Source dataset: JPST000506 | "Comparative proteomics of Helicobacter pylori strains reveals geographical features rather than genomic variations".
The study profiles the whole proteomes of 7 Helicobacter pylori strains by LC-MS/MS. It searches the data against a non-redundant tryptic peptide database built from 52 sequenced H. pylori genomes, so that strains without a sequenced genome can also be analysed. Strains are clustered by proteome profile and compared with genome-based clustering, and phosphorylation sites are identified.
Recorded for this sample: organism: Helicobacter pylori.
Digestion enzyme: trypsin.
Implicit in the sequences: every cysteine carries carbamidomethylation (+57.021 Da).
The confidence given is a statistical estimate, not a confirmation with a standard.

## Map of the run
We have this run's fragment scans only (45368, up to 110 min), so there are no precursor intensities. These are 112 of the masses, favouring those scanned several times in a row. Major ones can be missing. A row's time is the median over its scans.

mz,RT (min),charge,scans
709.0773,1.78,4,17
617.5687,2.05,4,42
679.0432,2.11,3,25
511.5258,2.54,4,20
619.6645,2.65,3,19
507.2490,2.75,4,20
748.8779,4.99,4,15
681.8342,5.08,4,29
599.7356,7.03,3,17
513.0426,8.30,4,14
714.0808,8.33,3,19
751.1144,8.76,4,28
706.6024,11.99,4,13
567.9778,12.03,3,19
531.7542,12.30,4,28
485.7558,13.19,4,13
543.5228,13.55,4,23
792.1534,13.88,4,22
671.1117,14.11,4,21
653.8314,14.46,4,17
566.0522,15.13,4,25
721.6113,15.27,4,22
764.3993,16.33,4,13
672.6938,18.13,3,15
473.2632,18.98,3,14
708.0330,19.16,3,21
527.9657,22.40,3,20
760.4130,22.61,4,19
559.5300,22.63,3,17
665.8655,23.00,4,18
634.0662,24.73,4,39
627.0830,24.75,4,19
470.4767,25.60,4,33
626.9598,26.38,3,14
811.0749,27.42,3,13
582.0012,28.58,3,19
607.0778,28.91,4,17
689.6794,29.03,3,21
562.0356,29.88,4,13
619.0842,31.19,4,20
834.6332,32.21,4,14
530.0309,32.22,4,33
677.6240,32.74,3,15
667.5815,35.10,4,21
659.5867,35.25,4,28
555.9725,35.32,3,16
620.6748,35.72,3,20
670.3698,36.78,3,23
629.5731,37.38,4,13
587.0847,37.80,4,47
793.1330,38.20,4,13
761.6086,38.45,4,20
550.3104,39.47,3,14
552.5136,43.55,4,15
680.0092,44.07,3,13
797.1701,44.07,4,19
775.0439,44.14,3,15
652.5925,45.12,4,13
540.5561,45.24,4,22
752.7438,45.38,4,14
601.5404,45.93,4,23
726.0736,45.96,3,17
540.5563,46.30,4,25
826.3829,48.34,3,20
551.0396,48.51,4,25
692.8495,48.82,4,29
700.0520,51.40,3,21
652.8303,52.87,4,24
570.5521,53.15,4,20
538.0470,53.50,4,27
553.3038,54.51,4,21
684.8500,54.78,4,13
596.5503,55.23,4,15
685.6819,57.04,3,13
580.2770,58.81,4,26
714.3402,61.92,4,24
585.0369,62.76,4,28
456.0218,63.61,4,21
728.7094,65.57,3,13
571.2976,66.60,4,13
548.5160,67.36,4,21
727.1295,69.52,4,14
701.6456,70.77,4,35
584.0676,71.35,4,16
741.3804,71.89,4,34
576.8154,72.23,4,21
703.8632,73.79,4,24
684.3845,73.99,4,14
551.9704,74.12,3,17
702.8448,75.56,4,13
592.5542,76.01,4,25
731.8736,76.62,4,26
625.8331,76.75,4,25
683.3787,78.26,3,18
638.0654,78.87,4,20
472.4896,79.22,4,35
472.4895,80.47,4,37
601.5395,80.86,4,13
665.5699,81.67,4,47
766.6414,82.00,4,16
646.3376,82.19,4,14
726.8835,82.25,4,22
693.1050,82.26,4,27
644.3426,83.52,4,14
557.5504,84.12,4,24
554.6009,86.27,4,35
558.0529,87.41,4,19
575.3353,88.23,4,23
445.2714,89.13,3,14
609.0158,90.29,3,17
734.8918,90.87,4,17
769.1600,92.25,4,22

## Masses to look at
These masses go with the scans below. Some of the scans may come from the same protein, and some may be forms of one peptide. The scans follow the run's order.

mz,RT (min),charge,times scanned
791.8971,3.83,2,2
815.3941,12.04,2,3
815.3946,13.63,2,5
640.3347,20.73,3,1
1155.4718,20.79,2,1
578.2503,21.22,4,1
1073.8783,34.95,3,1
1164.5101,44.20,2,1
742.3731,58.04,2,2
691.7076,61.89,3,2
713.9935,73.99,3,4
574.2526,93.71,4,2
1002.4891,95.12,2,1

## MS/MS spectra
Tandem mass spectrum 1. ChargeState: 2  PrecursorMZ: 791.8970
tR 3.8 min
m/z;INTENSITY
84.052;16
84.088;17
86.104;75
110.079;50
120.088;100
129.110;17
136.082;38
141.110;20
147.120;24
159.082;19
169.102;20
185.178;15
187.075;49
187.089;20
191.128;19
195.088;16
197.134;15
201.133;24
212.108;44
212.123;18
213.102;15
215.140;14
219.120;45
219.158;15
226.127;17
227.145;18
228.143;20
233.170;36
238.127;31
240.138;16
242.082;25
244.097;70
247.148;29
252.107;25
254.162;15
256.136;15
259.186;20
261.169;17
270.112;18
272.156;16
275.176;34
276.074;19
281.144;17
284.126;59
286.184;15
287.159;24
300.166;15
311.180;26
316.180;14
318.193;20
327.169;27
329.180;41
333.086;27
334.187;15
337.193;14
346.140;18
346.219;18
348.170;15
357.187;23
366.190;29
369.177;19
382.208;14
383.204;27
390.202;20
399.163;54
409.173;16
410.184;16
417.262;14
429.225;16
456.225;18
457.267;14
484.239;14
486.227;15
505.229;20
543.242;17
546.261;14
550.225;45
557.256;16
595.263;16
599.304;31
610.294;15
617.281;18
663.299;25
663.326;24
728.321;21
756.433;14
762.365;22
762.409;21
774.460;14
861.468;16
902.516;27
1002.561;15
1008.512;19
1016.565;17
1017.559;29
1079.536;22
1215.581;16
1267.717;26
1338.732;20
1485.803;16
Top candidate: GEGLFAFVVLCDGAK
Certainty: very strong
Protein: Acetyl-coenzyme A synthetase (acsA, O25686)
Peak identities:
y1 147.120
a2 159.082
b2 187.075
y2-NH3 201.133
b3 244.097
y3 275.176
b4 357.187
y4 390.202
b5-H2O 486.227
y5 550.225
b6-H2O 557.256
y6 663.326
y7 762.365
y8 861.468
b9-H2O 902.516
y9 1008.512
y10 1079.536

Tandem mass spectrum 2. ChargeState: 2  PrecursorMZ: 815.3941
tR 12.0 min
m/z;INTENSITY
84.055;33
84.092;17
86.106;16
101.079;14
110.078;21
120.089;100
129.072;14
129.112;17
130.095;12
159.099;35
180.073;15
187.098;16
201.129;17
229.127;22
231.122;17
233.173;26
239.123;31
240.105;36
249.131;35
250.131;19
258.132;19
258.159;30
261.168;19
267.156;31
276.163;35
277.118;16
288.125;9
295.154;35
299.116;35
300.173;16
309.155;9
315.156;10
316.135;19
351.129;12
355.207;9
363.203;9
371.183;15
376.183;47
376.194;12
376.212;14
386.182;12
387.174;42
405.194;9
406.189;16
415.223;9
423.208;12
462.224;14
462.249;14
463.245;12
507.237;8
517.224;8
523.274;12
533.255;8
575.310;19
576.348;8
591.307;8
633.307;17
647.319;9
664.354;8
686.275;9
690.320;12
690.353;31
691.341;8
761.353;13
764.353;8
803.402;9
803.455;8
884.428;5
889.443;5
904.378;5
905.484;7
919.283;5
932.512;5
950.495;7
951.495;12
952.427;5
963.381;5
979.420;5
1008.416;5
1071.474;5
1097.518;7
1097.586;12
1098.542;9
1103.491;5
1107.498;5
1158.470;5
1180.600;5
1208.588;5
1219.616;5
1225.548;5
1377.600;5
Top candidate: FEQQFFIDLWEK
Certainty: very strong
Protein: Leucine--tRNA ligase (leuS, Q9ZJ63)
Peak identities:
a2 249.131
y2 276.163
b2 277.118
b3-H2O 387.174
b3 405.194
y3 462.224
b4 533.255
y4 575.310
y5 690.353
y6 803.455
y7-H2O 932.512
y7 950.495
y8 1097.586
y9-NH3 1208.588

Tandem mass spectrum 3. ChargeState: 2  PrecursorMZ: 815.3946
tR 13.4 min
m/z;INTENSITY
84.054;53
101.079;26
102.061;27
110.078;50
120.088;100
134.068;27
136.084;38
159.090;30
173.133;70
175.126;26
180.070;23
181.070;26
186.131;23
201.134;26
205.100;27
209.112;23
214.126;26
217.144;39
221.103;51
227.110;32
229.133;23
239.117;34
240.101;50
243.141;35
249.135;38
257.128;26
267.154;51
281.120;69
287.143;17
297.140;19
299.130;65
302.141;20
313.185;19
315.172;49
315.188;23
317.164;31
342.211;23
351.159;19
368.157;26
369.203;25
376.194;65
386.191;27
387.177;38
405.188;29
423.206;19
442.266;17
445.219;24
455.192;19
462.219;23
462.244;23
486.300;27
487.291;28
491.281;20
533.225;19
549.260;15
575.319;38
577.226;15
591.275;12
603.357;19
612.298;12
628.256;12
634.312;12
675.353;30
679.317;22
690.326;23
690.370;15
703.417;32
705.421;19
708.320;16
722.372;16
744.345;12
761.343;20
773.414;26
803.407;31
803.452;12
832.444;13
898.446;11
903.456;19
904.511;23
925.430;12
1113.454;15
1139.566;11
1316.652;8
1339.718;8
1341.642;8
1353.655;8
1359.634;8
The same precursor as scan 2. The peaks in common include that scan's b3, y4 and y6.
Top candidate: FEQQFFIDLWEK
Certainty: strong
Protein: Leucine--tRNA ligase (leuS, Q9ZJ63)
Peak identities:
Imm-W 159.090
b3-H2O 387.177
b3 405.188
y3-NH3 445.219
y3 462.244
b4 533.225
y4 575.319
y5 690.326
y6 803.452
y10 1353.655

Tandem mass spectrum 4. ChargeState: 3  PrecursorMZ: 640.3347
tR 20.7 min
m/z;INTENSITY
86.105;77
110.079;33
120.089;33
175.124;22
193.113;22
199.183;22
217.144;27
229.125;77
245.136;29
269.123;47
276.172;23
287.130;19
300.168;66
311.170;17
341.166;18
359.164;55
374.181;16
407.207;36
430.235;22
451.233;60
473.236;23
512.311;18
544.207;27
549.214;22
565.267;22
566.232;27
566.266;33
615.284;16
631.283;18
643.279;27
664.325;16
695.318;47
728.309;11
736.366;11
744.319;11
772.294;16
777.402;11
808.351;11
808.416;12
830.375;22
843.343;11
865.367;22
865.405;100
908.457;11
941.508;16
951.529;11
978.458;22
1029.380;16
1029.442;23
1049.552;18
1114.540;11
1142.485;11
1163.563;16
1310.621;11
Top candidate: IDAIVPFNALGLEDFER
Certainty: very strong
Protein: a variant or close relative of Chaperone protein ClpB (RGC53_04475, A0AAW8XIA8)
Peak identities:
y1 175.124
b2 229.125
y2-NH3 287.130
b3 300.168
y3 451.233
b5 512.311
y4-NH3 549.214
y4 566.266
y5 695.318
y6 808.416
y7 865.405
b9 941.508
y8 978.458
y9 1049.552
y10 1163.563
y11 1310.621

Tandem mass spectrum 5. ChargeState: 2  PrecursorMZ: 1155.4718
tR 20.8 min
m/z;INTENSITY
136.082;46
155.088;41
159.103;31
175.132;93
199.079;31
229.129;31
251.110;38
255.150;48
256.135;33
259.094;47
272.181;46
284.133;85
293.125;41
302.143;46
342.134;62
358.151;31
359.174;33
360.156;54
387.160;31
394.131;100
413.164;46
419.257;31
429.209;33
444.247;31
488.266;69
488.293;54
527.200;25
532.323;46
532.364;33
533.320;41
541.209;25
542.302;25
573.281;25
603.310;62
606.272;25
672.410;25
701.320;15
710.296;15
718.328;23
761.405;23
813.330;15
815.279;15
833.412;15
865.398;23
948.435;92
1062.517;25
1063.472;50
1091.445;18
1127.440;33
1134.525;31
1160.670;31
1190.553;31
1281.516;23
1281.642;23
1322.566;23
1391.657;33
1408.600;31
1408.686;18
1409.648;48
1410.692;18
Top candidate: ATEEIYEEFADM(+15.99)FDDLAER
Certainty: strong
Protein: a variant or close relative of DNA protection during starvation protein (dps, Q9ZMJ1)
Peak identities:
b3-H2O 284.133
b3 302.143
b4-H2O 413.164
y4 488.293
y5 603.310
y6-NH3 701.320
y6 718.328
y7 865.398
y8-CH4SO 948.435
y9-CH4SO 1063.472
y9 1127.440

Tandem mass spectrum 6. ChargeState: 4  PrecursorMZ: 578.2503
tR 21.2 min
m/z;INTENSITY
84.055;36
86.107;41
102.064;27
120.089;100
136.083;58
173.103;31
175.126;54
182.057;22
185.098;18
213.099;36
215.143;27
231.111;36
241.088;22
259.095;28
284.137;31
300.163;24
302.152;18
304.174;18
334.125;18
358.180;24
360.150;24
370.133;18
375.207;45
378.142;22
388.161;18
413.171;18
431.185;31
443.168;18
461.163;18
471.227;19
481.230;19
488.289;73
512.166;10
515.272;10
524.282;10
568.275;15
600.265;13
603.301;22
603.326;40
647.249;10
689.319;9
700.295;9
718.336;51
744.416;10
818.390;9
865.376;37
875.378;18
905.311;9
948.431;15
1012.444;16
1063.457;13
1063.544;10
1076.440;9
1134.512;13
The same neutral mass as scan 5, at another charge and at about the same time. Recurring here: that scan's y4, y5 and y6.
Top candidate: ATEEIYEEFADM(+15.99)FDDLAER
Certainty: strong
Protein: a variant or close relative of DNA protection during starvation protein (dps, Q9ZMJ1)
Peak identities:
y5²⁺ 302.152
y3-NH3 358.180
y3 375.207
b4-H2O 413.171
b4 431.185
y4 488.289
y5 603.301
b6-H2O 689.319
y6 718.336
y7 865.376
y14-NH3²⁺ 875.378
y8-CH4SO 948.431
y8 1012.444
y9-CH4SO 1063.457
y10-CH4SO 1134.512

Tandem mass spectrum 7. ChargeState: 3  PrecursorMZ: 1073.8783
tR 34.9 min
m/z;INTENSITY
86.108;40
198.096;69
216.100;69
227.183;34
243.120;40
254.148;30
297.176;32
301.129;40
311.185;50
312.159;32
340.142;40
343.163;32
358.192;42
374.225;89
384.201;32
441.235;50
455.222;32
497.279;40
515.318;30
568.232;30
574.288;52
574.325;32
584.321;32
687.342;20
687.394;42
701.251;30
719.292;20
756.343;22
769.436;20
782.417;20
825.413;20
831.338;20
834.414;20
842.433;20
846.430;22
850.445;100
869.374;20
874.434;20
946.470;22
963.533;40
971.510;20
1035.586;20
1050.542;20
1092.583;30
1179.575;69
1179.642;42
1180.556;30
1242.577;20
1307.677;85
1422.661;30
Top candidate: SVNTLLGLANDINQNLDDKSEIYIAEAGAR as its M+2 isotope
Certainty: weak
Runners-up: SVNTLLGLANDINQN(+0.98)LDDKSEIYIAEAGAR as its M+1 isotope (very weak); SVNTLLGIANDINQNLDDKSEIYIAEAGAR as its M+2 isotope (very weak); SVNTLLGLANDIN(+0.98)QNLDDKSEIYIAEAGAR as its M+1 isotope (very weak)
Protein: UDP-MurNac-pentapeptide presynthetase MurF (BIZ48_04145, A0A1Q9J9S4), if the peptide is right
Peak identities, assuming the first:
y5-H2O²⁺ 243.120
int. NDI 343.163
y4 374.225
b4-H2O 384.201
b5-H2O 497.279
y6 574.288
y7 687.394
y8 850.445
y16-NH3²⁺ 874.434
y9-NH3 946.470
y9 963.533
y10 1092.583
y11 1179.575
y12 1307.677
b26²⁺ 1422.661

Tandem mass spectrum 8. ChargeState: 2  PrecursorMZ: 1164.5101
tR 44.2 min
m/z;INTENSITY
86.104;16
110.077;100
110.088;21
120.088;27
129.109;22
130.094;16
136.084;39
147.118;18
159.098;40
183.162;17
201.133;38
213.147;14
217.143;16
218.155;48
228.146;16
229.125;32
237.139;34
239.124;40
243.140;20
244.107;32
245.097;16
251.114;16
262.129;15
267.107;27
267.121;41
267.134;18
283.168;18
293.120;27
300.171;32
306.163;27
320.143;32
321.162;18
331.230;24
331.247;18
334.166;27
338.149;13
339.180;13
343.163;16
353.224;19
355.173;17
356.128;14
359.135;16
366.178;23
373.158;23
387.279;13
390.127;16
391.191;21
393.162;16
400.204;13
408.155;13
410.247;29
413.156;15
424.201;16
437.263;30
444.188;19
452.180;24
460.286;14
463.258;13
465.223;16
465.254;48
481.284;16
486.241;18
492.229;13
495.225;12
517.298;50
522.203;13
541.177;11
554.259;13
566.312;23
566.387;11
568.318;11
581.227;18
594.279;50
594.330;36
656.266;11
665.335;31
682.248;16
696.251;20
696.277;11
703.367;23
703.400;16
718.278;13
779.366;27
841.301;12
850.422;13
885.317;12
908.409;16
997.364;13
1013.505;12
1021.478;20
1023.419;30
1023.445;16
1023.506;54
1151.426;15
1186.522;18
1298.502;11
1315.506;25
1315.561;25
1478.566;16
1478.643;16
Top candidate: DLVYEANEDYEHFWGELAK
Certainty: strong
Protein: a variant or close relative of Acetyl-coenzyme A synthetase (acsA, O25686)
Peak identities:
y1 147.118
a2 201.133
y2 218.155
b2 229.125
y3 331.230
y4 460.286
y5 517.298
y6 703.367
y7 850.422
b12 1478.643

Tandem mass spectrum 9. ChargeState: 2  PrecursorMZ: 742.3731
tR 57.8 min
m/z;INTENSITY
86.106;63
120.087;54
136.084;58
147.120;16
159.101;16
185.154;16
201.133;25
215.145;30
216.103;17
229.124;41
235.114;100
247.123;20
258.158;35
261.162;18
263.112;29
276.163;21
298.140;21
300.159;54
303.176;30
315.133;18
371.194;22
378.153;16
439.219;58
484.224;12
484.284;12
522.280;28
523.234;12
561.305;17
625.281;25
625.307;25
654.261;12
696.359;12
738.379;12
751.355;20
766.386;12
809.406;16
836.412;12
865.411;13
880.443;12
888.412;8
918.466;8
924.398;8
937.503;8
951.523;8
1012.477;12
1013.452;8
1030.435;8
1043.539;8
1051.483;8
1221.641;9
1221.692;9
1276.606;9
Top candidate: DFIDLAALWYEK
Certainty: very strong
Protein: Chorismate dehydratase (mqnA, A0A1Q9J9N7)
Peak identities:
a2 235.114
b2 263.112
y2 276.163
int. DLA 300.159
int. DLAA 371.194
y3 439.219
y4 625.307
y5 738.379
y6 809.406
y7 880.443
y10 1221.641

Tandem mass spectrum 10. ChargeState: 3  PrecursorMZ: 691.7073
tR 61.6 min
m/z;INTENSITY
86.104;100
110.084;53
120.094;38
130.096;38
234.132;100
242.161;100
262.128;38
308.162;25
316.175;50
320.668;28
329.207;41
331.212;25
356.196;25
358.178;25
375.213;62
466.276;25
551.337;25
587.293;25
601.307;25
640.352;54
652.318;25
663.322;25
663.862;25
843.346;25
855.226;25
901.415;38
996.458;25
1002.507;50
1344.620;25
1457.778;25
Top candidate: NFLLQILQTTFNTHASPK
Certainty: strong
Protein: UDP-MurNac-pentapeptide presynthetase MurF (BIZ48_04145, A0A1Q9J9S4)
Peak identities:
a2 234.132
b2 262.128
y6²⁺ 320.668
y3 331.212
b3-NH3 358.178
b3 375.213
y6 640.352
y12-H2O²⁺ 663.862
y9 1002.507
y13 1457.778

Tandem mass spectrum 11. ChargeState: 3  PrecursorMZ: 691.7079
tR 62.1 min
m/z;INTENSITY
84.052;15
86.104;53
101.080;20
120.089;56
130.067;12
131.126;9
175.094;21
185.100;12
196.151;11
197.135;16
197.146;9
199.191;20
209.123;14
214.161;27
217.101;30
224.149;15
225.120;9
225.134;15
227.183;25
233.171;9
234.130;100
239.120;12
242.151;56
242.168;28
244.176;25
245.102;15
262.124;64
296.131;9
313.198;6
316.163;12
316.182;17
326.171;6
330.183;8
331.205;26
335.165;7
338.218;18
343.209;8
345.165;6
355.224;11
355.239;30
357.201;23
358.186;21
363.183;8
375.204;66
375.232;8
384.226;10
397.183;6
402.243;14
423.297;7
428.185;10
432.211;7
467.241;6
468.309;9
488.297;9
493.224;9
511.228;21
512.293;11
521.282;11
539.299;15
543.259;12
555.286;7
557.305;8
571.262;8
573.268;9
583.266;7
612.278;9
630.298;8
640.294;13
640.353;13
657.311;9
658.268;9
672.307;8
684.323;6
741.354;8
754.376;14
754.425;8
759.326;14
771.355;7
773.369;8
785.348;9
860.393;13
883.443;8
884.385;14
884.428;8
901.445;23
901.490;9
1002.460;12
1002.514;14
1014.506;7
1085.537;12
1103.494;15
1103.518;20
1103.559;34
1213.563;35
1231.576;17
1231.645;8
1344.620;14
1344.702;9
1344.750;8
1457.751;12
Same precursor as scan 10. Recurring here: that scan's b2, b3, y3, y6, y9 and y13.
Top candidate: NFLLQILQTTFNTHASPK
Certainty: very strong
Protein: UDP-MurNac-pentapeptide presynthetase MurF (BIZ48_04145, A0A1Q9J9S4)
Peak identities:
a2 234.130
y2 244.176
b2-NH3 245.102
b2 262.124
y3-H2O 313.198
y3 331.205
int. LLQ 355.239
b3-H2O 357.201
b3-NH3 358.186
b3 375.204
y4-H2O 384.226
int. THAS 397.183
y4 402.243
b4 488.297
y9-NH3²⁺ 493.224
y5-H2O 521.282
y5 539.299
y10-H2O²⁺ 543.259
y6 640.353
y7 754.376
y8-H2O 883.443
y8-NH3 884.428
y8 901.445
y9 1002.514
y10-H2O 1085.537
y10 1103.559
y11-H2O 1213.563
y11 1231.576
y12 1344.702
y13 1457.751

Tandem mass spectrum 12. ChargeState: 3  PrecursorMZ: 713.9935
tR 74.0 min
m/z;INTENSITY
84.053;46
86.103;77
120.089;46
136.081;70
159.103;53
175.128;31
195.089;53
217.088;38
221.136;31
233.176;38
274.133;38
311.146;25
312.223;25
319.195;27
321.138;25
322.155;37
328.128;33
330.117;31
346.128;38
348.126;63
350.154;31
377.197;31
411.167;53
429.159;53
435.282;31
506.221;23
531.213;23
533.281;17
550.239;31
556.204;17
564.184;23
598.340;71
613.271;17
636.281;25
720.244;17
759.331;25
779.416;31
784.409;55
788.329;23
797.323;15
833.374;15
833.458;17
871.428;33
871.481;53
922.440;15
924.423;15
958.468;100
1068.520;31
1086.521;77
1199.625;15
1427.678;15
Top candidate: ETDTMDTFIQSSWYFLR
Certainty: very strong
Protein: Leucine--tRNA ligase (leuS, Q9ZJ63)
Peak identities:
b3 346.128
int. DTM 348.126
b4-H2O 429.159
y3 435.282
y4 598.340
y5 784.409
y6 871.428
y7 958.468
y8-H2O 1068.520
y8 1086.521
y9 1199.625

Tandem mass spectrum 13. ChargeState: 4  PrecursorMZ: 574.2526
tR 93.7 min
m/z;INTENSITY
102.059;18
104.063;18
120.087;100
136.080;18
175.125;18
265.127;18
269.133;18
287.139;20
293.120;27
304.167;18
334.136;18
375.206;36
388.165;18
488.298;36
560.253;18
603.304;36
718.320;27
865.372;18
Against scan 5, this peptide measures about 15.95 Da lighter. The peaks in common include scan 5's y4, y5 and y6.
Top candidate: ATEEIYEEFADMFDDLAER
Certainty: strong
Protein: a variant or close relative of DNA protection during starvation protein (dps, Q9ZMJ1)
Peak identities:
Imm-E 102.059
Imm-Y 136.080
y1 175.125
int. YE-CO 265.127
y2-NH3 287.139
int. YE 293.120
y2 304.167
y3 375.206
y4 488.298
y5 603.304
y6 718.320
y7 865.372

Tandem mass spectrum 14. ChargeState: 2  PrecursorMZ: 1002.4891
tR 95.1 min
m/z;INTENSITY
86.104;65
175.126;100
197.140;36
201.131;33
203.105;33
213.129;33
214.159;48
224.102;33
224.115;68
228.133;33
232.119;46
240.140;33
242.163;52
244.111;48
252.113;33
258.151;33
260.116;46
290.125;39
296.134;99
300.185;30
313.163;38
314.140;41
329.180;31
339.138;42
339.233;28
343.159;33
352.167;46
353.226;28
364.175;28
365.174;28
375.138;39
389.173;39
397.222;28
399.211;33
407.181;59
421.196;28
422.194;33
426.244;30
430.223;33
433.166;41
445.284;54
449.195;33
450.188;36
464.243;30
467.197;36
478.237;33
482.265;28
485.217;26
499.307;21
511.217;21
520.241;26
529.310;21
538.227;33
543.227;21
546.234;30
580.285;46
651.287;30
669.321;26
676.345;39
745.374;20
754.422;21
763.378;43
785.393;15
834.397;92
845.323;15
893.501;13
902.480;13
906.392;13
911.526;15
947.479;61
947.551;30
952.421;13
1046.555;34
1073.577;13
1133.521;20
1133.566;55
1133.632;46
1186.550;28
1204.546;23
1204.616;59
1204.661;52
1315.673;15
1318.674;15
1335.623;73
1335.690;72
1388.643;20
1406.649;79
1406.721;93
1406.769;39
Top candidate: DGPSAGIAMASVIASILCDR
Certainty: very strong
Protein: a variant or close relative of Lon protease (lon, P55995)
Peak identities:
int. SAGI 329.180
b4-H2O 339.138
y3-NH3 433.166
y3 450.188
b6-H2O 467.197
b6 485.217
y4-NH3 546.234
b7-H2O 580.285
b8-H2O 651.287
b8 669.321
y5 676.345
y6-H2O 745.374
y6 763.378
y7 834.397
y8 947.479
y9 1046.555
y10 1133.566
y11 1204.616
y12-NH3 1318.674
y12 1335.690
y13 1406.721

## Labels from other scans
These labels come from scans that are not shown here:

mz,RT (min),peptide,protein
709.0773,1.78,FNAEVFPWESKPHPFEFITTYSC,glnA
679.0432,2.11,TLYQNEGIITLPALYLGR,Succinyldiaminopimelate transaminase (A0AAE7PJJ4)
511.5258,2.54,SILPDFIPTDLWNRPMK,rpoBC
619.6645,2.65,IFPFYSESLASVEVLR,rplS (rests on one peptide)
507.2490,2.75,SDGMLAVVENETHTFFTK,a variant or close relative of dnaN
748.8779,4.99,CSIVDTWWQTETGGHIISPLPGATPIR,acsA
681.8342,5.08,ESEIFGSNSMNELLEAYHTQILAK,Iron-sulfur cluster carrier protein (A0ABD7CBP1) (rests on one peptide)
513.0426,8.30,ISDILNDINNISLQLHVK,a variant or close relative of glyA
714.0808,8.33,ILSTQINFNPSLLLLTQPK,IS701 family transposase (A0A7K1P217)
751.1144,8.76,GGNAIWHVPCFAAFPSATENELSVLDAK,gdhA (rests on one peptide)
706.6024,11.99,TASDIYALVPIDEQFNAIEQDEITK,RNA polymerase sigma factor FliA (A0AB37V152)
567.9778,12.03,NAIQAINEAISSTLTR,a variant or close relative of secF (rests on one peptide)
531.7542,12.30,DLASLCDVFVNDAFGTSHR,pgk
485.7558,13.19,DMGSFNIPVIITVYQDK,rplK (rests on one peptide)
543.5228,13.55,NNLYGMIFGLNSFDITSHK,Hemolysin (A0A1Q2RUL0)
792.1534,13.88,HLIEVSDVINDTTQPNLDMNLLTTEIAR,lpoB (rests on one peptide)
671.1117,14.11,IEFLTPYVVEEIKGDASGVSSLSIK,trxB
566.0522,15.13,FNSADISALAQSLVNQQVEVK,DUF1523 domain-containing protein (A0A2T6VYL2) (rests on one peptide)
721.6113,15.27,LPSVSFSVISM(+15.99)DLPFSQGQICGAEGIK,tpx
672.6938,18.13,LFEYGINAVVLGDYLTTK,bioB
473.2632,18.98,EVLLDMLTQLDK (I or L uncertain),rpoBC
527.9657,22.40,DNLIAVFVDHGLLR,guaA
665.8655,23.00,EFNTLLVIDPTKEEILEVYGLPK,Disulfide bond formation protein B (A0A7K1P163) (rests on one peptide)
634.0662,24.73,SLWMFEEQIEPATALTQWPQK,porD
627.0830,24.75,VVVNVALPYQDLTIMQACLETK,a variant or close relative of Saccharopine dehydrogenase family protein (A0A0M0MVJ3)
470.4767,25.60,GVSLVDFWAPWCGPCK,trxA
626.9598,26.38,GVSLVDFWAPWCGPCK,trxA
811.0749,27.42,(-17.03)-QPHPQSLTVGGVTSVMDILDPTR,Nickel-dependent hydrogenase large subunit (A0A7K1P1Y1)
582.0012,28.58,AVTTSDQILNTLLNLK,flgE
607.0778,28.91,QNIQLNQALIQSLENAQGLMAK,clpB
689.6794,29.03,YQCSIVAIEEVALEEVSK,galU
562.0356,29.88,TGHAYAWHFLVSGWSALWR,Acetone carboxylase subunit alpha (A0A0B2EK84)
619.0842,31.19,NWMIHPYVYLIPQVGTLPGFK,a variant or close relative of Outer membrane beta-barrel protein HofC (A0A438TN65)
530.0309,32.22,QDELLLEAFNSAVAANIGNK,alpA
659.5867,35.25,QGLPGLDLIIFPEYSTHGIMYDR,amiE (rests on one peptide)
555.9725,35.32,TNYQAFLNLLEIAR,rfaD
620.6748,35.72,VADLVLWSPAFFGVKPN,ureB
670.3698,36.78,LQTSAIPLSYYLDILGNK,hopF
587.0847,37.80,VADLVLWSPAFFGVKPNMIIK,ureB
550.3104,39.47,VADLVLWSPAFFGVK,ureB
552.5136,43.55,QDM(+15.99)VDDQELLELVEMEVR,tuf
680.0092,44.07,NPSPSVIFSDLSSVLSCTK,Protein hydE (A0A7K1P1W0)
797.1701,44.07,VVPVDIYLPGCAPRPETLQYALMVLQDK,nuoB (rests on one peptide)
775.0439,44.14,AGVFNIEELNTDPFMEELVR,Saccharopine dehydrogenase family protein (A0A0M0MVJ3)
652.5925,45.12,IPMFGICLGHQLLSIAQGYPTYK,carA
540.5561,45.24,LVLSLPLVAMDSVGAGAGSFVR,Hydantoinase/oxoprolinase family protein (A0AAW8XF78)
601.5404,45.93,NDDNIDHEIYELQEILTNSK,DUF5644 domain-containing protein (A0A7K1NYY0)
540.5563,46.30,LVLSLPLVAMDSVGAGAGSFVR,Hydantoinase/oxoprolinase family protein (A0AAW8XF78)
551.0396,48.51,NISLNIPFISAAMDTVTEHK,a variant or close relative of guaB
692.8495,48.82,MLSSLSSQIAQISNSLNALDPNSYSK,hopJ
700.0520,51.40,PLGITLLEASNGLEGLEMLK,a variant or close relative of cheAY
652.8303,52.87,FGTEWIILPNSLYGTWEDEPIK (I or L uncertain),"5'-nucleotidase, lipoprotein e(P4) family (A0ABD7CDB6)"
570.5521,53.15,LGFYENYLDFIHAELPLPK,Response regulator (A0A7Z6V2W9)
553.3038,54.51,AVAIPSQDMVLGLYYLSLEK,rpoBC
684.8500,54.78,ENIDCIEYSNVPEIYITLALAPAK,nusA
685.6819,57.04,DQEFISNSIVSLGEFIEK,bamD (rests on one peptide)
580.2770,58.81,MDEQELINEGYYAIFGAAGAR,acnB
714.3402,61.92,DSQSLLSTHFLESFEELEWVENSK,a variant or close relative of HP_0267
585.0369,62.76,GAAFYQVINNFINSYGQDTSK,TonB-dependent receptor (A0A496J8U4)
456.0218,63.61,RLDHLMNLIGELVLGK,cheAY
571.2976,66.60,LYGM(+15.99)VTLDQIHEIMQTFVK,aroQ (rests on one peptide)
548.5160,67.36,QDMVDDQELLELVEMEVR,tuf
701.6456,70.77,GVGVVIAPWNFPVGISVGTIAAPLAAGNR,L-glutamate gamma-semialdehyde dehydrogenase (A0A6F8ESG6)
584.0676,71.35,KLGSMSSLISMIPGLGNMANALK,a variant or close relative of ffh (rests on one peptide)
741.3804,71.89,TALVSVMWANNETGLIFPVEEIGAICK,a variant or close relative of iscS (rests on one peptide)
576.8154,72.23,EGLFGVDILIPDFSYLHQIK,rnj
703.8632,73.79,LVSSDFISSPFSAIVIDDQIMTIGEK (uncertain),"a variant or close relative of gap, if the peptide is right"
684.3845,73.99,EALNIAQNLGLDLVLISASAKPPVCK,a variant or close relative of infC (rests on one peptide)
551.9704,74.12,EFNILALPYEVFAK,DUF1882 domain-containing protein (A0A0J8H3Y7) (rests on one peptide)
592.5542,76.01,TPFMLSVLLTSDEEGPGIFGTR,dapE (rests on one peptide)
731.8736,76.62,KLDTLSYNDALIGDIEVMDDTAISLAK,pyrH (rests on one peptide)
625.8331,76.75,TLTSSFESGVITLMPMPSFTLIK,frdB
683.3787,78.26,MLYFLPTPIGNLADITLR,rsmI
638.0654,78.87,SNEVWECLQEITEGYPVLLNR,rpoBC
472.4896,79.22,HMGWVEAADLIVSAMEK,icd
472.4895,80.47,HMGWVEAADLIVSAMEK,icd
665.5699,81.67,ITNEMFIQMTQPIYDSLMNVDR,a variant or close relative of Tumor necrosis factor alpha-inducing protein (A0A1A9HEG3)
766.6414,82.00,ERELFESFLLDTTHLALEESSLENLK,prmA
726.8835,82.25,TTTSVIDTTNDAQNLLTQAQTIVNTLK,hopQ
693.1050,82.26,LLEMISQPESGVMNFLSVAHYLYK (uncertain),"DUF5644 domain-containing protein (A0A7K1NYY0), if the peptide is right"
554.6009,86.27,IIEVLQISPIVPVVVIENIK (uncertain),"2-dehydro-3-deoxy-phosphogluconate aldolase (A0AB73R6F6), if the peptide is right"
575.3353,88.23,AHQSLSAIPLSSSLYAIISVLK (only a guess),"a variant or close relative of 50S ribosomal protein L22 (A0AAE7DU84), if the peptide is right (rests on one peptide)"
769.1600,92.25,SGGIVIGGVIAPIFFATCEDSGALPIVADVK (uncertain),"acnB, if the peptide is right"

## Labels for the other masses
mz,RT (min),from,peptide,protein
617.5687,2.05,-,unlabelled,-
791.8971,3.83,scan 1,GEGLFAFVVLCDGAK,acsA
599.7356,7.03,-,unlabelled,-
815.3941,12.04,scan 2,FEQQFFIDLWEK,leuS
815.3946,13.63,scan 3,FEQQFFIDLWEK,leuS
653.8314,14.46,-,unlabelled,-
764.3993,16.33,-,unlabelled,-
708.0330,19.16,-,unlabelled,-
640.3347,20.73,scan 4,IDAIVPFNALGLEDFER,a variant or close relative of Chaperone protein ClpB (A0AAW8XIA8)
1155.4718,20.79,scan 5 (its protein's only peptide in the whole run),ATEEIYEEFADM(+15.99)FDDLAER,a variant or close relative of dps (rests on one peptide)
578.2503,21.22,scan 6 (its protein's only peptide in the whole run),ATEEIYEEFADM(+15.99)FDDLAER,a variant or close relative of dps (rests on one peptide)
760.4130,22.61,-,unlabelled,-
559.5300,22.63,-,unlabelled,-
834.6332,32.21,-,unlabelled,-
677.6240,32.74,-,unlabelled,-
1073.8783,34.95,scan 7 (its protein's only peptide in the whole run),SVNTLLGLANDINQNLDDKSEIYIAEAGAR as its M+2 isotope (only a guess),"UDP-MurNac-pentapeptide presynthetase MurF (A0A1Q9J9S4), if the peptide is right (rests on one peptide)"
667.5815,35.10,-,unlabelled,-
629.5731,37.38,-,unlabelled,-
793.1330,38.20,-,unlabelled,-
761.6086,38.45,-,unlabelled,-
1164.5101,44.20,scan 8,DLVYEANEDYEHFWGELAK,a variant or close relative of acsA
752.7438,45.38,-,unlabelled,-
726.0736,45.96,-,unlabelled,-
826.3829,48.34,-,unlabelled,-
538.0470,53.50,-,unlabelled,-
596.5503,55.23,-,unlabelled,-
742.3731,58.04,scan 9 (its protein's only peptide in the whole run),DFIDLAALWYEK,mqnA (rests on one peptide)
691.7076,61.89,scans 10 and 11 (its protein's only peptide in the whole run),NFLLQILQTTFNTHASPK,UDP-MurNac-pentapeptide presynthetase MurF (A0A1Q9J9S4) (rests on one peptide)
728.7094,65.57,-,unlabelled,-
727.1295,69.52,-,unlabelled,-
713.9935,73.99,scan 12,ETDTMDTFIQSSWYFLR,leuS
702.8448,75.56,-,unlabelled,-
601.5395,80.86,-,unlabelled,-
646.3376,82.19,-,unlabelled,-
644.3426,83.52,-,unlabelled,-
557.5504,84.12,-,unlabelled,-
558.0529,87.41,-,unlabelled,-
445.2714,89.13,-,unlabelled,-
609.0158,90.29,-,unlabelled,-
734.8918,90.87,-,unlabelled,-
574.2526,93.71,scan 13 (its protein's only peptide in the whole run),ATEEIYEEFADMFDDLAER,a variant or close relative of dps (rests on one peptide)
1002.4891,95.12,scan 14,DGPSAGIAMASVIASILCDR,a variant or close relative of lon

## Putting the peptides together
- Scans 1 and 8: 2 peptides of Acetyl-coenzyme A synthetase (acsA, O25686) or of its close relatives.
- Scans 2, 3 and 12: 2 peptides of Leucine--tRNA ligase (leuS, Q9ZJ63). These scans cover residues 131-142 and 481-497 of its 806 residues.